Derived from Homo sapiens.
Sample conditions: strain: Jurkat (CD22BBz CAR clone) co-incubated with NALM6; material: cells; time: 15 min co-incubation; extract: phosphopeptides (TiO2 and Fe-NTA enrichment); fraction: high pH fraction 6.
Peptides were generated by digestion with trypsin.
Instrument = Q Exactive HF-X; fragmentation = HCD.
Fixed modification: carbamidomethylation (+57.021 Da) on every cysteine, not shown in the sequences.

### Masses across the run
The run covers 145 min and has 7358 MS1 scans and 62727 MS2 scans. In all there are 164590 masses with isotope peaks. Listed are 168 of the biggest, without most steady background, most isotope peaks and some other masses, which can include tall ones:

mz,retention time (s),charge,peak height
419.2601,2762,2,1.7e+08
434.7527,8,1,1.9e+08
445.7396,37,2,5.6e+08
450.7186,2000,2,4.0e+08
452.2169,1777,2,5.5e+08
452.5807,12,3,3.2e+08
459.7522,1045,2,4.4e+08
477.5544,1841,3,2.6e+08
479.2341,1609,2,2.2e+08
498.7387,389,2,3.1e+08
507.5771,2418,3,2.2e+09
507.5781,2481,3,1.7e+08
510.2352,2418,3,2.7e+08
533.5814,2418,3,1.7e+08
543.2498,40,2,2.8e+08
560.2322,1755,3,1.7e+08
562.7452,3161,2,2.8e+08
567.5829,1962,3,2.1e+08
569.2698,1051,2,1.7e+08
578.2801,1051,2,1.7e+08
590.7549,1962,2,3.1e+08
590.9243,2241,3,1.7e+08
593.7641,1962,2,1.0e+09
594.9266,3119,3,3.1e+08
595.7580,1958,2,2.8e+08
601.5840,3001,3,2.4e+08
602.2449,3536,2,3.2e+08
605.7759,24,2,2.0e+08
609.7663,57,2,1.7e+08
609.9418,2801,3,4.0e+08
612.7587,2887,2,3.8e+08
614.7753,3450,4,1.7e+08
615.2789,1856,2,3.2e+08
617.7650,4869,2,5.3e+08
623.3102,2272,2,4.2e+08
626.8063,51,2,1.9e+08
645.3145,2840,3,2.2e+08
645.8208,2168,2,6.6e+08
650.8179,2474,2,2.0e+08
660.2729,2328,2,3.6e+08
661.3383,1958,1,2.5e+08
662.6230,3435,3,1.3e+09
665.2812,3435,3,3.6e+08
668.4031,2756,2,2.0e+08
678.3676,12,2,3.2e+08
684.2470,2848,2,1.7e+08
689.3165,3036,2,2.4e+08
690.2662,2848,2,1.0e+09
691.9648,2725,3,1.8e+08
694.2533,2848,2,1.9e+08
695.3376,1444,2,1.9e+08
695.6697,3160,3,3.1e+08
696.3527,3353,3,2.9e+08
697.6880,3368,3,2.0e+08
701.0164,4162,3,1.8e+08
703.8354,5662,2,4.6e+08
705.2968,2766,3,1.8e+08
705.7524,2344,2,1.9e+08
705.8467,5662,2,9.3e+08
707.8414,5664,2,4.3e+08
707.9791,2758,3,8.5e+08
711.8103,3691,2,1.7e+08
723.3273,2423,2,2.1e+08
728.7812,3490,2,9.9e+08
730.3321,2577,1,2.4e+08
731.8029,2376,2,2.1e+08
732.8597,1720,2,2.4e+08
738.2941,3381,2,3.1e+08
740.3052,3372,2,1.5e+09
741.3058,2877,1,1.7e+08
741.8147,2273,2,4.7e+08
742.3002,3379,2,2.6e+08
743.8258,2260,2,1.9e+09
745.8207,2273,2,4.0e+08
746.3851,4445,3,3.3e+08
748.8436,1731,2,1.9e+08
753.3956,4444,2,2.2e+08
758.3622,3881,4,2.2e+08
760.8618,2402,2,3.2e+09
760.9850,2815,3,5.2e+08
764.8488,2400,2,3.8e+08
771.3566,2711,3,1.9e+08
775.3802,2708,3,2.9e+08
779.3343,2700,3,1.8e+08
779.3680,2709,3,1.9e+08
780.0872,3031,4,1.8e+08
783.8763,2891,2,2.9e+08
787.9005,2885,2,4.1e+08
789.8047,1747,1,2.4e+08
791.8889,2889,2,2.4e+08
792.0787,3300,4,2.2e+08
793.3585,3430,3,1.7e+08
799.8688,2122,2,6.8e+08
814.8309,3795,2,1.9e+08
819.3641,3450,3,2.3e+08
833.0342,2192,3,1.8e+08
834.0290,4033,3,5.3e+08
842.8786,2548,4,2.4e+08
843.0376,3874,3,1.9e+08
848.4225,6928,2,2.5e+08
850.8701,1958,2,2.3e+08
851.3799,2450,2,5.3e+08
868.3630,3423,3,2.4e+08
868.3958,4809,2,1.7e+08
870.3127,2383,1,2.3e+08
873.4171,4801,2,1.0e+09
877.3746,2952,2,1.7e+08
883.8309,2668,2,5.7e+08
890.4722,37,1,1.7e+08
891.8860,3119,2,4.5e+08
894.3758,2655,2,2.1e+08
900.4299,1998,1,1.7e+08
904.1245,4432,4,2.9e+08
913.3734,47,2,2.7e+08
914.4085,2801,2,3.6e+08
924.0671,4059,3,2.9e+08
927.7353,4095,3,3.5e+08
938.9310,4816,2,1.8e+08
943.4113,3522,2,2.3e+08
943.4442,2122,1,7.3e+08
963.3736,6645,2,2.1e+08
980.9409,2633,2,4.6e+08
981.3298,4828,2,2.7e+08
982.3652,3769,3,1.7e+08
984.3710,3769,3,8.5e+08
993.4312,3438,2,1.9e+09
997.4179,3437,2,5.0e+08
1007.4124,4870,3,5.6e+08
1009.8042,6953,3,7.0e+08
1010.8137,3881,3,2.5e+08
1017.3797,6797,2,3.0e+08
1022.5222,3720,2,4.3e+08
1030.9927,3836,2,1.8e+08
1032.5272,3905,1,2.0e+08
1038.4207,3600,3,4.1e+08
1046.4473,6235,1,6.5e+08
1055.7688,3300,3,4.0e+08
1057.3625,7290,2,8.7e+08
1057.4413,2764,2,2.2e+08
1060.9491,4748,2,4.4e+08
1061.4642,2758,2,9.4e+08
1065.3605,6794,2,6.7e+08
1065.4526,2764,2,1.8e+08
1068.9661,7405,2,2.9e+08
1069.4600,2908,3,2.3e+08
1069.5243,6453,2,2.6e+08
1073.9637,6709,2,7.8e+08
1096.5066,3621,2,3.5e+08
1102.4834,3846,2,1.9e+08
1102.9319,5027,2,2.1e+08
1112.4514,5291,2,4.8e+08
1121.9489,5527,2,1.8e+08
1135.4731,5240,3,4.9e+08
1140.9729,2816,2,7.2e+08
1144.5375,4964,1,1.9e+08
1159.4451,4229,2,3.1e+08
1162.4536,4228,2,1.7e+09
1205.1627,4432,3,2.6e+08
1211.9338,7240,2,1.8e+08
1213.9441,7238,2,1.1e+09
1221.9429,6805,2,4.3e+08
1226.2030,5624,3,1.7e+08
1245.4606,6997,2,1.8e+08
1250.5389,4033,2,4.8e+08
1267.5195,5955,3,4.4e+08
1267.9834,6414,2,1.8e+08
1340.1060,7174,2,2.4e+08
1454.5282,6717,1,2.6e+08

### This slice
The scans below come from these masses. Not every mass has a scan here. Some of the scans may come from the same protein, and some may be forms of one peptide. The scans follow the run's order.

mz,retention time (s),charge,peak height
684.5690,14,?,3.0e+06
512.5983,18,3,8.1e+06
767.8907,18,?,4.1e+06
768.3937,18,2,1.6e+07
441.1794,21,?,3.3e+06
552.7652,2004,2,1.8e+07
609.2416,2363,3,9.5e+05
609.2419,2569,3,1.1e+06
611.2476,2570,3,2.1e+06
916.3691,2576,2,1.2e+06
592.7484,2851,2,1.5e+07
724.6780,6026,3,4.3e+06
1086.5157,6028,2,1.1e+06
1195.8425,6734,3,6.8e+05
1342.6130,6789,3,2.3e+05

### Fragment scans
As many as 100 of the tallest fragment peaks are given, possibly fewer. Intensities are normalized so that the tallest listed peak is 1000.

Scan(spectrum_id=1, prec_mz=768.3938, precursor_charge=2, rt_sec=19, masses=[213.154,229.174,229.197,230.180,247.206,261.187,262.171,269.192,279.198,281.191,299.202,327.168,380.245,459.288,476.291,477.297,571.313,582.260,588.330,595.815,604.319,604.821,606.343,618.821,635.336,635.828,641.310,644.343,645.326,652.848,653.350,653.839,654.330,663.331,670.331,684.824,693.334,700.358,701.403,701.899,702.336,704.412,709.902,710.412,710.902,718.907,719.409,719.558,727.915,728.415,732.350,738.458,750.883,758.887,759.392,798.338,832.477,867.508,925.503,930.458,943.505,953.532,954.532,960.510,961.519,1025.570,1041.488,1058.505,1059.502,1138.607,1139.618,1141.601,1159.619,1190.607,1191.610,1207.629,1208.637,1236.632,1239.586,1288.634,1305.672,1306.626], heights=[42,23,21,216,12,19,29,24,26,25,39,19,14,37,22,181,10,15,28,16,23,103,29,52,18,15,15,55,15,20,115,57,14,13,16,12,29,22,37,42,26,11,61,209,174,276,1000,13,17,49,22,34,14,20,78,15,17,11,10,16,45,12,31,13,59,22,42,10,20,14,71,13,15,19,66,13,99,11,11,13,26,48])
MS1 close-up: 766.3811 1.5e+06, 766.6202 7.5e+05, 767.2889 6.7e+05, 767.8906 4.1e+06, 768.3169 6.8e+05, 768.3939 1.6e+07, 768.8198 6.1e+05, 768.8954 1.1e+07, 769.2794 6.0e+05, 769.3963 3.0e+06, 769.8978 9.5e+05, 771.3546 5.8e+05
Interpreted peaks:
  213.154 b2-NH3
  230.180 b2
  261.187 y2-H2O
  262.171 y2-NH3
  279.198 y2
  299.202 b3-H3PO4
  327.168 internal PTQ
  380.245 y3
  459.288 y4-H2O
  477.297 y4
  571.313 b6-H3PO4
  582.260 b5
  588.330 y5-H2O
  604.821 y11-H3PO4++
  606.343 y5
  644.343 b12-H3PO4++
  653.350 y12-H3PO4++
  684.824 b12-NH3++
  693.334 b12++
  700.358 b7-H3PO4
  702.336 y12++
  719.409 precursor-H3PO4++
  738.458 y6
  759.392 precursor-H2O++
  798.338 b7
  832.477 b8-H3PO4
  867.508 y7
  930.458 b8
  954.532 y8
  961.519 b9-H3PO4
  1025.570 y9
  1041.488 b9-H2O
  1059.502 b9
  1139.618 y10
  1159.619 b11-H3PO4
  1208.637 y11-H3PO4
  1239.586 b11-H2O
  1306.626 y11
ID: K(+4.03)PS(+79.97)NASEK(+4.03)EPTQK(+4.03), probability 90%

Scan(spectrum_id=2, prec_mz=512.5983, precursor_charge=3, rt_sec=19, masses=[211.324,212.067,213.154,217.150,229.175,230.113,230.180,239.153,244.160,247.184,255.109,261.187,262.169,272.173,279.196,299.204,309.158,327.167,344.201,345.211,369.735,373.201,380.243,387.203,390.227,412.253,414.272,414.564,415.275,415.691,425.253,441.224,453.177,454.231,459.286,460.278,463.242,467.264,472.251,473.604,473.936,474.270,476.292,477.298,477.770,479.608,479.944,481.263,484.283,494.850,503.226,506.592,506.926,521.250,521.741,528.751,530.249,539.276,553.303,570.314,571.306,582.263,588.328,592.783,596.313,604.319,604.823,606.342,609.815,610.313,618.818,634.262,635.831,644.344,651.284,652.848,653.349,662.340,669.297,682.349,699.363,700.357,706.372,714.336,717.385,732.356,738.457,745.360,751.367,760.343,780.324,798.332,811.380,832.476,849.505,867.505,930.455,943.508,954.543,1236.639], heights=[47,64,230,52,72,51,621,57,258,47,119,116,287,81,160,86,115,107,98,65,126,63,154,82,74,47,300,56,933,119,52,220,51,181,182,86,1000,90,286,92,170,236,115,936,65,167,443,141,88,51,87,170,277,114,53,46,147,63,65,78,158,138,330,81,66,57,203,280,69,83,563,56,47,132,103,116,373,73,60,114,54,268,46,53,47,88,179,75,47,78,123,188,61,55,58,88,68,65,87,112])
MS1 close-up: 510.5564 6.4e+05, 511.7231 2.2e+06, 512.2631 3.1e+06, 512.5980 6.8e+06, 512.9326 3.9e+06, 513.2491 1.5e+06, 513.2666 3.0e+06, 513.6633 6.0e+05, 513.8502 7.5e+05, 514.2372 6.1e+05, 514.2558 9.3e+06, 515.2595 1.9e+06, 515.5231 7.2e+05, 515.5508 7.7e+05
The same neutral mass as scan 1, in a different charge state and at about the same time. Recurring here: that scan's b8, y2, y3, y4, y5, y6, y7 and y8.
Interpreted peaks:
  213.154 b2-NH3
  230.113 internal TQ
  230.180 b2
  239.153 y4++
  261.187 y2-H2O
  262.169 y2-NH3
  279.196 y2
  299.204 b3-H3PO4
  309.158 internal PTQ-H2O
  327.167 internal PTQ
  369.735 y6++
  380.243 y3
  425.253 y7-H2O++
  459.286 y4-H2O
  460.278 y4-NH3
  477.298 y4
  477.770 y8++
  479.944 precursor-H3PO4+++
  481.263 b9-H3PO4++
  484.283 b5-H3PO4
  506.592 precursor-H2O+++
  506.926 precursor-NH3+++
  521.250 b9-H2O++
  521.741 b9-NH3++
  530.249 b9++
  570.314 y10++
  571.306 b6-H3PO4
  582.263 b5
  588.328 y5-H2O
  604.823 y11-H3PO4++
  606.342 y5
  644.344 b12-H3PO4++
  651.284 b6-H2O
  653.349 y12-H3PO4++
  669.297 b6
  700.357 b7-H3PO4
  738.457 y6
  780.324 b7-H2O
  798.332 b7
  832.476 b8-H3PO4
  849.505 y7-H2O
  867.505 y7
  930.455 b8
  954.543 y8
ID: K(+4.03)PS(+79.97)NASEK(+4.03)EPTQK(+4.03), probability 90%

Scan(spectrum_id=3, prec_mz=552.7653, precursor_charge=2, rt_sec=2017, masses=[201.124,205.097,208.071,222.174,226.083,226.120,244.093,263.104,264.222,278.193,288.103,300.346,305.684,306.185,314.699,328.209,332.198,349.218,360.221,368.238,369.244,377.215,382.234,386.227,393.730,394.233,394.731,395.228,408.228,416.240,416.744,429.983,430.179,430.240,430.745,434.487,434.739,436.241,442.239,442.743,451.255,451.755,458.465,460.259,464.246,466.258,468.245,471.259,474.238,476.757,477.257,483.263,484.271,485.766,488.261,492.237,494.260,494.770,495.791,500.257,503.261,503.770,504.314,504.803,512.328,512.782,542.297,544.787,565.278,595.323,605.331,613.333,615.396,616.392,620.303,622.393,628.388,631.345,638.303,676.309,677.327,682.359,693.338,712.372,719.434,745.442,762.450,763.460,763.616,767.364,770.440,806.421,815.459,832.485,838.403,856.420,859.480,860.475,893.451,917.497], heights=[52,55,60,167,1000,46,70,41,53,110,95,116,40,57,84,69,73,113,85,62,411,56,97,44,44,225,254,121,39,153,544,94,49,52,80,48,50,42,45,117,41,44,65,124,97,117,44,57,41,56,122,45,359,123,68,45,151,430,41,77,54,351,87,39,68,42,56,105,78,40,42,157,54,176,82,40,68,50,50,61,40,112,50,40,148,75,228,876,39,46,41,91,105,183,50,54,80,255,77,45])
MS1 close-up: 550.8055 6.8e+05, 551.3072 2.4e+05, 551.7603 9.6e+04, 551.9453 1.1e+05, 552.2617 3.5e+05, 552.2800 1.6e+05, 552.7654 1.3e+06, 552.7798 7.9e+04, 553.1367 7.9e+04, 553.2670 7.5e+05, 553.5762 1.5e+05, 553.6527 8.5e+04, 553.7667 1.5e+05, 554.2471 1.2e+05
Interpreted peaks:
  222.174 y2
  244.093 b3-H3PO4
  369.244 y3
  382.234 y6++
  416.744 y7-H3PO4++
  460.259 y8-H3PO4++
  466.258 y4-H2O
  484.271 y4
  616.392 y5
  638.303 b6-H3PO4
  745.442 y6-H2O
  763.460 y6
  832.485 y7-H3PO4
  856.420 b8-H3PO4
ID: SSS(+79.97)FK(+4.03)DFAK(+4.03), probability 95%

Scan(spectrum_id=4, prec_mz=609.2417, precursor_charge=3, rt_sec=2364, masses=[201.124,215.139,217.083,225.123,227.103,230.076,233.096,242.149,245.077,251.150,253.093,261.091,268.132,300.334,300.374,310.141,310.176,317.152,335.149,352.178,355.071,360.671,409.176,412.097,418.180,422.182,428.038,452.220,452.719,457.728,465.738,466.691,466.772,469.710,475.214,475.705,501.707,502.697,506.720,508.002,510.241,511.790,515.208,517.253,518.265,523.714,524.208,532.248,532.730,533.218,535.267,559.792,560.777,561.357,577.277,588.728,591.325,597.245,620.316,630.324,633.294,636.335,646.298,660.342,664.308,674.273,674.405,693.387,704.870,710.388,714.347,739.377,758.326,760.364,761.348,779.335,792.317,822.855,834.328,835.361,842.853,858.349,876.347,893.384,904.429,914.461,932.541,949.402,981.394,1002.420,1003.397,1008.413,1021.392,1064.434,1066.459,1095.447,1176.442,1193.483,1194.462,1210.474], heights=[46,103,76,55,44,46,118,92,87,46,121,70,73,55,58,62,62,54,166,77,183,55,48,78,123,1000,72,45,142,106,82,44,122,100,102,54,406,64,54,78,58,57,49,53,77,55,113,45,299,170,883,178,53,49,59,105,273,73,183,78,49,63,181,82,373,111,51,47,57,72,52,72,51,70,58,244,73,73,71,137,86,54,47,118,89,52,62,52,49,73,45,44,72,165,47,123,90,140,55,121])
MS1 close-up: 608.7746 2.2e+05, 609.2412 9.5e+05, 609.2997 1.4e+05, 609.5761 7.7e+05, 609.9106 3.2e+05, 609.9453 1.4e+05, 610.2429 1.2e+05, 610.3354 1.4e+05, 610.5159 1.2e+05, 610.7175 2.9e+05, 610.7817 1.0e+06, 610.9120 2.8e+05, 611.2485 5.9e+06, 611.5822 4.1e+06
Interpreted peaks:
  201.124 internal SL
  217.083 internal DE-CO
  230.076 internal DN
  245.077 internal DE
  251.150 internal LH
  253.093 internal HD
  268.132 y4++
  317.152 b6-H3PO4++
  335.149 y2
  360.671 b7-H3PO4++
  418.180 b8-H3PO4++
  422.182 y3
  517.253 y4-H2O
  518.265 b5-H3PO4
  535.267 y4
  597.245 b11-H3PO4++
  633.294 b6-H3PO4
  646.298 y5-H2O
  664.308 y5
  674.273 y11++
  779.335 y6
  822.855 y14++
  835.361 b8-H3PO4
  876.347 y7-NH3
  893.384 y7
  949.402 b9-H3PO4
  1008.413 y8
  1064.434 b10-H3PO4
  1095.447 y9
  1193.483 b11-H3PO4
  1210.474 y10
ID: T(+79.97)PSLHDSDNDELSCR, probability 95%

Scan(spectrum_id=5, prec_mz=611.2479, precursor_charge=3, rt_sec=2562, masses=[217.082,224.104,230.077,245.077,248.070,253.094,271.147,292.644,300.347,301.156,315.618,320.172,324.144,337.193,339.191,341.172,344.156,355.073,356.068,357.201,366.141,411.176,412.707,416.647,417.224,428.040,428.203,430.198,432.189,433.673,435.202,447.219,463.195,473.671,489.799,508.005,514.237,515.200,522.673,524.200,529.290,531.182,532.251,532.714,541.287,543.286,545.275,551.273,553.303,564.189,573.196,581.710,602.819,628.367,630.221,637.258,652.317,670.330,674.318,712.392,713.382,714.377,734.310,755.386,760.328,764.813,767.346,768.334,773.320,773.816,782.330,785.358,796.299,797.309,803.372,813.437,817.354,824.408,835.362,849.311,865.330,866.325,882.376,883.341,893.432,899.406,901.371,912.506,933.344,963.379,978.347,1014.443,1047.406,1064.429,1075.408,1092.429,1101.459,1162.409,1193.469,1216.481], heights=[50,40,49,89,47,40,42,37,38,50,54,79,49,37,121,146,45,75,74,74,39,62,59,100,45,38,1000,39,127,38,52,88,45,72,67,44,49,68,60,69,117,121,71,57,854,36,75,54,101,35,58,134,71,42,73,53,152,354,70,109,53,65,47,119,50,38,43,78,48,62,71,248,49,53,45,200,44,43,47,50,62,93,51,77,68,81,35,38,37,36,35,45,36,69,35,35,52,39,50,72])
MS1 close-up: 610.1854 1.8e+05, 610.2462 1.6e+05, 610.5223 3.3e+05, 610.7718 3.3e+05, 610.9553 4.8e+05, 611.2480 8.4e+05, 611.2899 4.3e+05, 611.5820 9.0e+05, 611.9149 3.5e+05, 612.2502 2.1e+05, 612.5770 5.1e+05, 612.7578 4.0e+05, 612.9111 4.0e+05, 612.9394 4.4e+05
Interpreted peaks:
  217.082 internal DE-CO
  230.077 internal DN
  245.077 internal DE
  248.070 internal SC
  253.094 internal HD
  271.147 y4++
  324.144 y2-NH3
  341.172 y2
  366.141 b6++
  411.176 y3-NH3
  428.203 y3
  515.200 internal PS(+79.97)LH
  524.200 b9++
  532.714 b10-H3PO4++
  541.287 y4
  573.196 b10-NH3++
  581.710 b10++
  652.317 y5-H2O
  670.330 y5
  767.346 y6-H2O
  768.334 y6-NH3
  785.358 y6
  835.362 b8-H3PO4
  882.376 y7-NH3
  899.406 y7
  933.344 b8
  1014.443 y8
  1064.429 b10-H3PO4
  1101.459 y9
  1162.409 b10
  1193.469 b11-H3PO4
  1216.481 y10
ID: TPS(+79.97)LHDSDNDELSCR(+6.02), probability 50%; alternatively T(+79.97)PSLHDSDNDELSCR(+6.02), probability 50%
Positional isomers that this scan does not fully resolve.

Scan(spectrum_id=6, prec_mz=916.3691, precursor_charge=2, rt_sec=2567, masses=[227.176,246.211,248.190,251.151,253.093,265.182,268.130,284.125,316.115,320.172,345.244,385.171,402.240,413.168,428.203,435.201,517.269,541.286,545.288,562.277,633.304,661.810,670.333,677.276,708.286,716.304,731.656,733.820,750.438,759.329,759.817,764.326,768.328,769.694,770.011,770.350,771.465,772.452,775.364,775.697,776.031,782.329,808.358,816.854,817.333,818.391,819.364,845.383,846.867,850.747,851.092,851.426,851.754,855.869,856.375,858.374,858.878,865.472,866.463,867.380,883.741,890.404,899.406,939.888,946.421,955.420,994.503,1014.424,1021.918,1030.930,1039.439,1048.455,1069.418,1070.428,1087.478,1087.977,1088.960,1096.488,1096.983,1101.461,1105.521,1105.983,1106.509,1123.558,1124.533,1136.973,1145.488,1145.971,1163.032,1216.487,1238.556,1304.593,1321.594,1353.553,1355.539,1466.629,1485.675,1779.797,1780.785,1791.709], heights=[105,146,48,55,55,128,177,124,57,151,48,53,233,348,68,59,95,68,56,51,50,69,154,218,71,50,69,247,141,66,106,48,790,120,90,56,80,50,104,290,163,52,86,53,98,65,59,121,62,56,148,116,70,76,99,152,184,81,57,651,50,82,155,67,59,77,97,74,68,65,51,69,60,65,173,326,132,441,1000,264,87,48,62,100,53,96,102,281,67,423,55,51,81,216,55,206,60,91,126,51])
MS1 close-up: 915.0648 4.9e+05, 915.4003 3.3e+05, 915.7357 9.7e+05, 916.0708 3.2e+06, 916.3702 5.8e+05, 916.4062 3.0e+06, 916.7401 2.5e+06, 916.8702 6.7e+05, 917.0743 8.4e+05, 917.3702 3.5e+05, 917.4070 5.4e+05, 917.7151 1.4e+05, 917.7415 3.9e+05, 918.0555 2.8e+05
Relative to scan 4, the neutral mass is about 6.02 Da heavier. Shifted by that mass: that scan's y3 to 428.203, y4 to 541.286, y5 to 670.333, y7 to 899.406, y8 to 1014.424.
Interpreted peaks:
  268.130 b3-H3PO4
  428.203 y3
  541.286 y4
  633.304 b6-H3PO4
  670.333 y5
  677.276 y11++
  733.820 y12++
  768.328 y6-NH3
  816.854 y14-H3PO4++
  867.380 precursor-H3PO4++
  899.406 y7
  1014.424 y8
  1101.461 y9
  1216.487 y10
  1353.553 y11
  1466.629 y12
ID: TPS(+79.97)LHDSDNDELSCR(+6.02), probability 85%; alternatively T(+79.97)PSLHDSDNDELSCR(+6.02), probability 10%
Positional isomers that this scan does not fully resolve.

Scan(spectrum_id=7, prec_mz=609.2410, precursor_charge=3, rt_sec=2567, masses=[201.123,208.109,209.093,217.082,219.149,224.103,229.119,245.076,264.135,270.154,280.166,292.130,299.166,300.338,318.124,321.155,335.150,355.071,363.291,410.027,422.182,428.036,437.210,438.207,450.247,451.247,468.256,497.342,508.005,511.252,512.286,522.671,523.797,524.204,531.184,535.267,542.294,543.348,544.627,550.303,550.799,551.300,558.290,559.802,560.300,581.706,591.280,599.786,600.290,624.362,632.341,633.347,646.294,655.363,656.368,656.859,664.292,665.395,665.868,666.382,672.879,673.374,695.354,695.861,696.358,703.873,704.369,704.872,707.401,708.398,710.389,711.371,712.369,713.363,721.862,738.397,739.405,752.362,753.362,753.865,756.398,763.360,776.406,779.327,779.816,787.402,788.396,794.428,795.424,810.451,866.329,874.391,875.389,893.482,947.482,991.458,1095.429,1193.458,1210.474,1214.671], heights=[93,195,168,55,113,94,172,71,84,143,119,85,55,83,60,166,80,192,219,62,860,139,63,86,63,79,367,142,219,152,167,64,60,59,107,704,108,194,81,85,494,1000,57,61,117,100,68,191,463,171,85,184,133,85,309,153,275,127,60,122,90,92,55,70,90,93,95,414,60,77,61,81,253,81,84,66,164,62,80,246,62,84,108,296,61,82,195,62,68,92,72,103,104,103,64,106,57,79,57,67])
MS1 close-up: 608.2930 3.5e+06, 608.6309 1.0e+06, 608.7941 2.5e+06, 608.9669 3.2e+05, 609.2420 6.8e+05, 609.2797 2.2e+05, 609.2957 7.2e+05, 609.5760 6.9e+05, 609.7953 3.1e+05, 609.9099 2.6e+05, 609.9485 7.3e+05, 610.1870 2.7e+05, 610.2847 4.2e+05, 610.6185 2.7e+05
Same precursor as scan 4, but 3 min later. Recurring here: that scan's y2, y3, y4, y6, y9 and y10.
Interpreted peaks:
  318.124 y2-NH3
  335.150 y2
  422.182 y3
  535.267 y4
  581.706 b10++
  646.294 y5-H2O
  779.327 y6
  1095.429 y9
  1193.458 b11-H3PO4
  1210.474 y10
ID: T(+79.97)PSLHDSDNDELSCR, probability 60%; alternatively TPS(+79.97)LHDSDNDELSCR, probability 30%
Positional isomers that this scan does not fully resolve.

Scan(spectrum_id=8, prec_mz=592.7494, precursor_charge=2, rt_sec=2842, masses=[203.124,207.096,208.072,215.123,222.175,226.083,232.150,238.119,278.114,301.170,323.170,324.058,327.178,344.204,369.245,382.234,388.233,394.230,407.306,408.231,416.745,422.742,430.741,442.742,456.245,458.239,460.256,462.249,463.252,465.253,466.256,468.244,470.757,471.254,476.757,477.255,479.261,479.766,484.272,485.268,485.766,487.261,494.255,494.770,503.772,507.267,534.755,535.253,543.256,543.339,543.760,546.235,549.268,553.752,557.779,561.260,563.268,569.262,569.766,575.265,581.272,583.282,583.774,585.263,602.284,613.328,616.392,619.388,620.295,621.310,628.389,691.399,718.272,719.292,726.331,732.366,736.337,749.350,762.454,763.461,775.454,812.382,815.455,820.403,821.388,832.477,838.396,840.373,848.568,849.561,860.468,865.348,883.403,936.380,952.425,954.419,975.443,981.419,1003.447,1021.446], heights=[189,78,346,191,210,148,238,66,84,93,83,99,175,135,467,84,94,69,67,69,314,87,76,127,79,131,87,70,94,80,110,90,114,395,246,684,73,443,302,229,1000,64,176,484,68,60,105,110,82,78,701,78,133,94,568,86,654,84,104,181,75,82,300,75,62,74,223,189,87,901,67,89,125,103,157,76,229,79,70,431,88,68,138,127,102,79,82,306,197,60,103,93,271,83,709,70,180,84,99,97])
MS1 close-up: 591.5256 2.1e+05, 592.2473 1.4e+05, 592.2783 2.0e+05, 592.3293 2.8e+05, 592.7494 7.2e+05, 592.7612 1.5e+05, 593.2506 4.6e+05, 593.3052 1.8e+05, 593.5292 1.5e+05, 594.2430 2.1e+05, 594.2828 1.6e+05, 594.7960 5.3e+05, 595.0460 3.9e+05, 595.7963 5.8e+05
Against scan 3, this peptide measures about 79.97 Da heavier. Shared peaks include scan 3's y2, y3, y4, y5, y6 and y6++.
Interpreted peaks:
  222.175 y2
  324.058 b3-H3PO4
  369.245 y3
  382.234 y6++
  416.745 y7-H3PO4++
  460.256 y8-H3PO4++
  466.256 y4-H2O
  484.272 y4
  543.760 precursor-H3PO4++
  616.392 y5
  718.272 b6-H3PO4
  763.461 y6
  832.477 y7-H3PO4
  865.348 b7-H3PO4
  936.380 b8-H3PO4
ID: S(+79.97)SS(+79.97)FK(+4.03)DFAK(+4.03), probability 75%; alternatively SS(+79.97)S(+79.97)FK(+4.03)DFAK(+4.03), probability 15%; alternatively S(+79.97)S(+79.97)SFK(+4.03)DFAK(+4.03), probability 10%
Positional isomers that this scan does not fully resolve.

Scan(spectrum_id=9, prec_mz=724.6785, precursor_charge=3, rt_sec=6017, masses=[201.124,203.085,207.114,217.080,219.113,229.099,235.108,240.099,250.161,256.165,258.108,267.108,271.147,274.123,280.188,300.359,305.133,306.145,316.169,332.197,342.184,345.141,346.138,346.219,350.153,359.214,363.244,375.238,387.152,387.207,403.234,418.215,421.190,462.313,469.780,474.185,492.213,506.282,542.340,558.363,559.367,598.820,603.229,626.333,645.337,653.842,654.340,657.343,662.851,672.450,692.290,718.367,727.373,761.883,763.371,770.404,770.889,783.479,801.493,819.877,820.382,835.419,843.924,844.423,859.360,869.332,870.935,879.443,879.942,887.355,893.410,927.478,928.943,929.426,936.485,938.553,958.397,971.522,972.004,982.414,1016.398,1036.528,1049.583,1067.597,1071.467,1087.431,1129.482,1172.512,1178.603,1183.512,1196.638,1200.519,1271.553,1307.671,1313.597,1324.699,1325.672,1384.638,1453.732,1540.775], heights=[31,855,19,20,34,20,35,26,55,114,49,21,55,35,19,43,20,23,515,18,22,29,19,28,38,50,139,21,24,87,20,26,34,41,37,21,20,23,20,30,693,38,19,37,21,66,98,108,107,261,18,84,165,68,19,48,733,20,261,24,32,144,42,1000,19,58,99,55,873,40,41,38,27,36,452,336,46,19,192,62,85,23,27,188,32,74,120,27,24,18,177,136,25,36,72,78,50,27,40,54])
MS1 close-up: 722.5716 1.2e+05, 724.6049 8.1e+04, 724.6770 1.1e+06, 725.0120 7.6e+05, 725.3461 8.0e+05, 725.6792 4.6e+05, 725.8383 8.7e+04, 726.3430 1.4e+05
Interpreted peaks:
  203.085 b2
  207.114 internal FS-CO
  219.113 internal AF
  235.108 internal FS
  240.099 internal EQ-H2O
  250.161 y2-H3PO4
  256.165 internal ALA
  258.108 internal EQ
  267.108 internal EH
  280.188 y5-H3PO4++
  306.145 internal AFS
  316.169 b3
  332.197 internal LAF
  345.141 internal SEQ
  359.214 a4
  363.244 y3-H3PO4
  387.152 internal EQE
  387.207 b4
  403.234 internal ALAF
  462.313 y4-H3PO4
  469.780 y8-H3PO4++
  474.185 internal SEQE
  559.367 y5-H3PO4
  598.820 y10-H3PO4++
  657.343 y5
  662.851 y11-H3PO4++
  672.450 y6-H3PO4
  727.373 y12-H3PO4++
  770.889 y13-H3PO4++
  801.493 y7-H3PO4
  819.877 y13++
  820.382 y13++ iso1
  844.423 y14-H3PO4++
  879.942 y15-H3PO4++
  893.410 y14++
  936.485 y16-H3PO4++
  938.553 y8-H3PO4
  972.004 y17-H3PO4++
  1036.528 y8
  1067.597 y9-H3PO4
  1196.638 y10-H3PO4
  1324.699 y11-H3PO4
  1453.732 y12-H3PO4
  1540.775 y13-H3PO4
ID: MALAFSEQEEHELPVLS(+79.97)R(+6.02), probability 99%

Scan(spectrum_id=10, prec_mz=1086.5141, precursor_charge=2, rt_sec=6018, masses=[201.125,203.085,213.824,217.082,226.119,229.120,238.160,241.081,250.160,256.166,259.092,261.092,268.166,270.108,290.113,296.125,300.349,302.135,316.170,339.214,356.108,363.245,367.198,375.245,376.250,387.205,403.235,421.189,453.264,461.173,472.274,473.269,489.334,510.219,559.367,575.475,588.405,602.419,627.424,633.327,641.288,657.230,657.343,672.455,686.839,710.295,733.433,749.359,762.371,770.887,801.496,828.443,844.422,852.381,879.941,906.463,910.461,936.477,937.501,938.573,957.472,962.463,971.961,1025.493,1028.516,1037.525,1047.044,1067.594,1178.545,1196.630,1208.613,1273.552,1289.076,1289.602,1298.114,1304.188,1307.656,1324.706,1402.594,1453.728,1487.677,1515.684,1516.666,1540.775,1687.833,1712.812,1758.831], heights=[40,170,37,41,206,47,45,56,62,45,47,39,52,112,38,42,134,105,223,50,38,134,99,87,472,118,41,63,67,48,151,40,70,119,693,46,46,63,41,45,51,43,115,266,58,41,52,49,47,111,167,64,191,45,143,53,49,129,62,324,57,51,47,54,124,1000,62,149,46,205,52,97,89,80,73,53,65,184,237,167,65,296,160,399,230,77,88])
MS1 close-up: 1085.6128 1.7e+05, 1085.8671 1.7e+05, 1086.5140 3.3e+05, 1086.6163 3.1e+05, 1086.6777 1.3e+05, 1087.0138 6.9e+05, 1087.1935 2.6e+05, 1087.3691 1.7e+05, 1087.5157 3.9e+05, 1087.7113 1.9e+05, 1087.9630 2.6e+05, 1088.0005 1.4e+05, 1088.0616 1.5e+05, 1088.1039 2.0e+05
The same neutral mass as scan 9, in a different charge state and at about the same time. The peaks in common include scan 9's b2, b3, b4 and y5.
Interpreted peaks:
  203.085 b2
  217.082 internal SE
  241.081 internal EE-H2O
  250.160 y2-H3PO4
  256.166 internal ALA
  259.092 internal EE
  316.170 b3
  363.245 y3-H3PO4
  387.205 b4
  403.235 internal ALAF
  559.367 y5-H3PO4
  657.343 y5
  672.455 y6-H3PO4
  770.887 y13-H3PO4++
  801.496 y7-H3PO4
  844.422 y14-H3PO4++
  879.941 y15-H3PO4++
  936.477 y16-H3PO4++
  1037.525 precursor-H3PO4++
  1067.594 y9-H3PO4
  1196.630 y10-H3PO4
  1273.552 b11
  1324.706 y11-H3PO4
  1402.594 b12
  1453.728 y12-H3PO4
  1487.677 a13
  1515.684 b13
  1540.775 y13-H3PO4
  1687.833 y14-H3PO4
ID: MALAFSEQEEHELPVLS(+79.97)R(+6.02), probability 98%

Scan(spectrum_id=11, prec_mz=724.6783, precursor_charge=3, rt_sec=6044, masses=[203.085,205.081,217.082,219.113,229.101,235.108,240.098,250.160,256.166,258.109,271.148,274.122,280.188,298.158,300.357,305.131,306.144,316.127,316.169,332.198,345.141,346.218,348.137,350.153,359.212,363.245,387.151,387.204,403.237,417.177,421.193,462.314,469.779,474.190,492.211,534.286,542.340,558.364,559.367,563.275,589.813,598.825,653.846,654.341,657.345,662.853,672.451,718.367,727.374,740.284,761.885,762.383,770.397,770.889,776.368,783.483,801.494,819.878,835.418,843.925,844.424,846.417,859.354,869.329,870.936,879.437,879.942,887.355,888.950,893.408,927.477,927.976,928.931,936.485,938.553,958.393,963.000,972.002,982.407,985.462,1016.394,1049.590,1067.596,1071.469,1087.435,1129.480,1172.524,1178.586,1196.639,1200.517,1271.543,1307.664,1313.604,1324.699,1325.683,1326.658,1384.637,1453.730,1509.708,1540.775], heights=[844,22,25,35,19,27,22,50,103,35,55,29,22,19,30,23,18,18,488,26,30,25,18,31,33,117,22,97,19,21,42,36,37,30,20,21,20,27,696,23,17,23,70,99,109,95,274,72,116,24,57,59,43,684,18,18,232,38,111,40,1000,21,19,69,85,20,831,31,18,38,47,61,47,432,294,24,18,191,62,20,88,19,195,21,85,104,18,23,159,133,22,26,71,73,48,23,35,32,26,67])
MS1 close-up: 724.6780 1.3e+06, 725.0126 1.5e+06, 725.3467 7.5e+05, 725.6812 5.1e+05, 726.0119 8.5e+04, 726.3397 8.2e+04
The same neutral mass as scan 10, in a different charge state and at about the same time. Recurring here: that scan's b2, b3, b4 and y5.
Interpreted peaks:
  203.085 b2
  217.082 internal SE
  219.113 internal AF
  235.108 internal FS
  240.098 internal EQ-H2O
  250.160 y2-H3PO4
  256.166 internal ALA
  258.109 internal EQ
  280.188 y5-H3PO4++
  298.158 b3-H2O
  306.144 internal AFS
  316.169 b3
  332.198 internal LAF
  345.141 internal SEQ
  348.137 y2
  359.212 a4
  363.245 y3-H3PO4
  387.151 internal EQE
  387.204 b4
  403.237 internal ALAF
  462.314 y4-H3PO4
  469.779 y8-H3PO4++
  492.211 internal FSEQ
  559.367 y5-H3PO4
  598.825 y10-H3PO4++
  657.345 y5
  662.853 y11-H3PO4++
  672.451 y6-H3PO4
  727.374 y12-H3PO4++
  770.889 y13-H3PO4++
  776.368 y12++
  801.494 y7-H3PO4
  819.878 y13++
  844.424 y14-H3PO4++
  879.942 y15-H3PO4++
  893.408 y14++
  928.931 y15++
  936.485 y16-H3PO4++
  938.553 y8-H3PO4
  972.002 y17-H3PO4++
  985.462 y16++
  1067.596 y9-H3PO4
  1196.639 y10-H3PO4
  1324.699 y11-H3PO4
  1453.730 y12-H3PO4
  1540.775 y13-H3PO4
ID: MALAFSEQEEHELPVLS(+79.97)R(+6.02), probability 99%

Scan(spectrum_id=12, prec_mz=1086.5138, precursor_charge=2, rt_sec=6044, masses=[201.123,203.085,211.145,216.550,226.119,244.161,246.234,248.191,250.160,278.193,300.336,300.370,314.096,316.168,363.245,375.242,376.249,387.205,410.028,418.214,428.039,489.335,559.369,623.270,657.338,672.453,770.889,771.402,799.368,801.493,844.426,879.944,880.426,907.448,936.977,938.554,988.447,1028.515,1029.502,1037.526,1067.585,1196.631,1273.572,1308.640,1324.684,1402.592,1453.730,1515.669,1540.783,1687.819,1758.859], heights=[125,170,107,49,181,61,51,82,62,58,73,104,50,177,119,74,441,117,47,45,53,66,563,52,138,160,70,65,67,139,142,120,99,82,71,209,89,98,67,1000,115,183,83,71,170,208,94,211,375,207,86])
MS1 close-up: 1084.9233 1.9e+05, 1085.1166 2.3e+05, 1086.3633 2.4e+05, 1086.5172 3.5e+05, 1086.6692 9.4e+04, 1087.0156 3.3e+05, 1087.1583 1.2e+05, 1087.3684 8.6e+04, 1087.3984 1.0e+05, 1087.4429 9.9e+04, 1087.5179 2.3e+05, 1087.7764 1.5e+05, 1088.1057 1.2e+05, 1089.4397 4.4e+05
Same neutral mass as scan 11, at another charge and at about the same time. Shared peaks include that scan's b2, b3, b4 and y5.
Interpreted peaks:
  203.085 b2
  211.145 internal LP
  250.160 y2-H3PO4
  316.168 b3
  363.245 y3-H3PO4
  387.205 b4
  559.369 y5-H3PO4
  657.338 y5
  672.453 y6-H3PO4
  770.889 y13-H3PO4++
  801.493 y7-H3PO4
  844.426 y14-H3PO4++
  879.944 y15-H3PO4++
  938.554 y8-H3PO4
  1037.526 precursor-H3PO4++
  1067.585 y9-H3PO4
  1196.631 y10-H3PO4
  1273.572 b11
  1324.684 y11-H3PO4
  1402.592 b12
  1453.730 y12-H3PO4
  1515.669 b13
  1540.783 y13-H3PO4
  1687.819 y14-H3PO4
  1758.859 y15-H3PO4
ID: MALAFSEQEEHELPVLS(+79.97)R(+6.02), probability 99%

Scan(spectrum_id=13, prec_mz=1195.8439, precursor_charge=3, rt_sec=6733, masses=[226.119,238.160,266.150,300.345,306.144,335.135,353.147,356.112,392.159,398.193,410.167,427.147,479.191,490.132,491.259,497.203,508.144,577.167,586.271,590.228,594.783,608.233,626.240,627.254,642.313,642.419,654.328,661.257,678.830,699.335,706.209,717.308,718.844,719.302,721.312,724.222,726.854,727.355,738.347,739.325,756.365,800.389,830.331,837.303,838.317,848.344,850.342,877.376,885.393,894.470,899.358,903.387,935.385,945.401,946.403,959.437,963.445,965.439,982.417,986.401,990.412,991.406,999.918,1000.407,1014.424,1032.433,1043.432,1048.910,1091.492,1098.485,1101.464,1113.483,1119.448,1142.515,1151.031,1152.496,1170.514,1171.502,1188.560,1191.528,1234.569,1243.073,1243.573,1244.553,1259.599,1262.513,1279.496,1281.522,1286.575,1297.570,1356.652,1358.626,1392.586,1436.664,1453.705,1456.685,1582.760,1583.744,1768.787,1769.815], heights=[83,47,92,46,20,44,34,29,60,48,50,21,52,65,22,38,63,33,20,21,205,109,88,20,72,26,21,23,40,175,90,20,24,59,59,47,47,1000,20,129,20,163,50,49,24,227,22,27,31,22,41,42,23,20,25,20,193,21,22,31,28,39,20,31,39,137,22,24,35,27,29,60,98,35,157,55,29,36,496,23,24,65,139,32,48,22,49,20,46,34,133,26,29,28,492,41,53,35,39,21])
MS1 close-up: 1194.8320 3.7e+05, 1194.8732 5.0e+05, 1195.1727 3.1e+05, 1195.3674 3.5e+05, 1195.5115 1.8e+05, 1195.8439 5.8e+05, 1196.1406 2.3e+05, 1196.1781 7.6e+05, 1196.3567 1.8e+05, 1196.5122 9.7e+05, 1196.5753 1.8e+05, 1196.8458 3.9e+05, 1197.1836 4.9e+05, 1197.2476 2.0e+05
Interpreted peaks:
  226.119 internal PQ
  238.160 y2
  266.150 internal PPA
  398.193 y3
  491.259 internal PPAPQ
  508.144 b5-NH3
  586.271 y10-NH3++
  594.783 y10++
  642.313 y5
  654.328 internal PPAPQY
  678.830 y12++
  699.335 y6
  718.844 y13-NH3++
  724.222 b7-NH3
  727.355 y13++
  756.365 b8-H3PO4
  800.389 y7
  837.303 b8-NH3
  963.445 y8
  1091.492 y9
  1142.515 y22-NH3++
  1151.031 y22++
  1188.560 y10
  1234.569 y24-NH3++
  1243.073 y24++
  1243.573 y24++ iso1
  1259.599 y11
  1286.575 y25++
  1356.652 y12
  1436.664 y13-NH3
  1453.705 y13
  1582.760 y14
  1768.787 y16
ID: QAS(+79.97)TGSELCSPSPGSGSFGEEPPAPQYTGPFCGR(+6.02), probability 70%; alternatively QAST(+79.97)GSELCSPSPGSGSFGEEPPAPQYTGPFCGR(+6.02), probability 20%; alternatively QASTGS(+79.97)ELCSPSPGSGSFGEEPPAPQYTGPFCGR(+6.02), probability 5%
Positional isomers that this scan does not fully resolve.

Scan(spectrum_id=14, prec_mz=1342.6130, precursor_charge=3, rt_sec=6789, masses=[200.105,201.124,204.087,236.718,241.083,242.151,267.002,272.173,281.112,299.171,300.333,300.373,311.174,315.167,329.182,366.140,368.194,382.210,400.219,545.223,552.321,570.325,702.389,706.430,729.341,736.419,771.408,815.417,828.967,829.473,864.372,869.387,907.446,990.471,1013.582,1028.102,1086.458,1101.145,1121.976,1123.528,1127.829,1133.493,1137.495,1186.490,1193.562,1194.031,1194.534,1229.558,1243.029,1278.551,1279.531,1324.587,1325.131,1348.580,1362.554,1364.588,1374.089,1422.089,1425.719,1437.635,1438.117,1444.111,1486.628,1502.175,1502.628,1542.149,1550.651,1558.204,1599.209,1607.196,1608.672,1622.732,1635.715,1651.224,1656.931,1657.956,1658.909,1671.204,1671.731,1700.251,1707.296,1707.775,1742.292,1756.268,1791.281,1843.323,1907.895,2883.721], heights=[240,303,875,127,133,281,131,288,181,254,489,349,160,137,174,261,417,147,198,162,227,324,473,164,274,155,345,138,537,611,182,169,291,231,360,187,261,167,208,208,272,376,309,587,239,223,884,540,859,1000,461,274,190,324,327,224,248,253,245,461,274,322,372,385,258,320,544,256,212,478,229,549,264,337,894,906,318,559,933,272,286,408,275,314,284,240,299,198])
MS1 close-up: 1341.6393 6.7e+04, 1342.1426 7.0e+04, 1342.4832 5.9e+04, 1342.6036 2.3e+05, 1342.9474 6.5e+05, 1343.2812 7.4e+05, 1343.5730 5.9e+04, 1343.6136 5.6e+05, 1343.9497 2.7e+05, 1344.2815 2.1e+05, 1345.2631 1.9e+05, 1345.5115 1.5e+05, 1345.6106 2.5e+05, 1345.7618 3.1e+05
Interpreted peaks:
  200.105 internal AGA
  242.151 internal LAG
  299.171 internal LQG
  315.167 y4
  329.182 internal SLAG
  570.325 b5-NH3
  702.389 b6
  771.408 b7-H3PO4
  869.387 b7
  1086.458 b9
  1121.976 b20++
  1137.495 b21-H3PO4++
  1186.490 b21++
  1194.031 b22-H3PO4++
  1229.558 b23-H3PO4++
  1243.029 b22++
  1278.551 b23++
  1348.580 b25-H2O++
  1362.554 b11
  1422.089 b26++
  1437.635 b27-H3PO4++
  1486.628 b27++
  1542.149 b28-NH3++
  1550.651 b28++
  1558.204 b29-H3PO4++
  1607.196 b29++
  1671.204 b30++
  1707.296 b32-H3PO4++
  1756.268 b32++
  1791.281 b33-NH3++
ID: VDIPR(+6.02)DS(+79.97)GCFEGSESGR(+6.02)DDAELAGTEEQLQGLSLAGAP, probability 85%; alternatively something unlisted, probability 15%

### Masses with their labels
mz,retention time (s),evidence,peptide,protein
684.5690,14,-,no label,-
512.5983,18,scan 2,K(+4.03)PS(+79.97)NASEK(+4.03)EPTQK(+4.03),SASH3
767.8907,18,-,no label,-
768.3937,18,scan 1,K(+4.03)PS(+79.97)NASEK(+4.03)EPTQK(+4.03),SASH3
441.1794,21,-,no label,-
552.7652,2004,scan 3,SSS(+79.97)FK(+4.03)DFAK(+4.03),SASH3
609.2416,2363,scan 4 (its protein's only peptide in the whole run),T(+79.97)PSLHDSDNDELSCR,EPC1 (rests on one peptide)
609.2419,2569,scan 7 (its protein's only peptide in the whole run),T(+79.97)PSLHDSDNDELSCR (site uncertain),EPC1 (rests on one peptide)
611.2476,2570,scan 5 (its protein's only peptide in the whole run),TPS(+79.97)LHDSDNDELSCR(+6.02) (site uncertain),EPC1 (rests on one peptide)
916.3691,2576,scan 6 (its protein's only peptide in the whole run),TPS(+79.97)LHDSDNDELSCR(+6.02) (site uncertain),EPC1 (rests on one peptide)
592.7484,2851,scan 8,S(+79.97)SS(+79.97)FK(+4.03)DFAK(+4.03) (site uncertain),SASH3
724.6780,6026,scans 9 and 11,MALAFSEQEEHELPVLS(+79.97)R(+6.02),SASH3
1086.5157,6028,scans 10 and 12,MALAFSEQEEHELPVLS(+79.97)R(+6.02),SASH3
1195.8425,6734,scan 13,QAS(+79.97)TGSELCSPSPGSGSFGEEPPAPQYTGPFCGR(+6.02) (site uncertain),SASH3
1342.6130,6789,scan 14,VDIPR(+6.02)DS(+79.97)GCFEGSESGR(+6.02)DDAELAGTEEQLQGLSLAGAP,SASH3

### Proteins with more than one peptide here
- Scans 1, 2, 3, 8, 9, 10, 11, 12, 13 and 14: 5 peptides of SAM and SH3 domain-containing protein 3 (SASH3, O75995). These scans cover residues 5-17, 25-33, 126-177 and 343-380 of its 380 residues.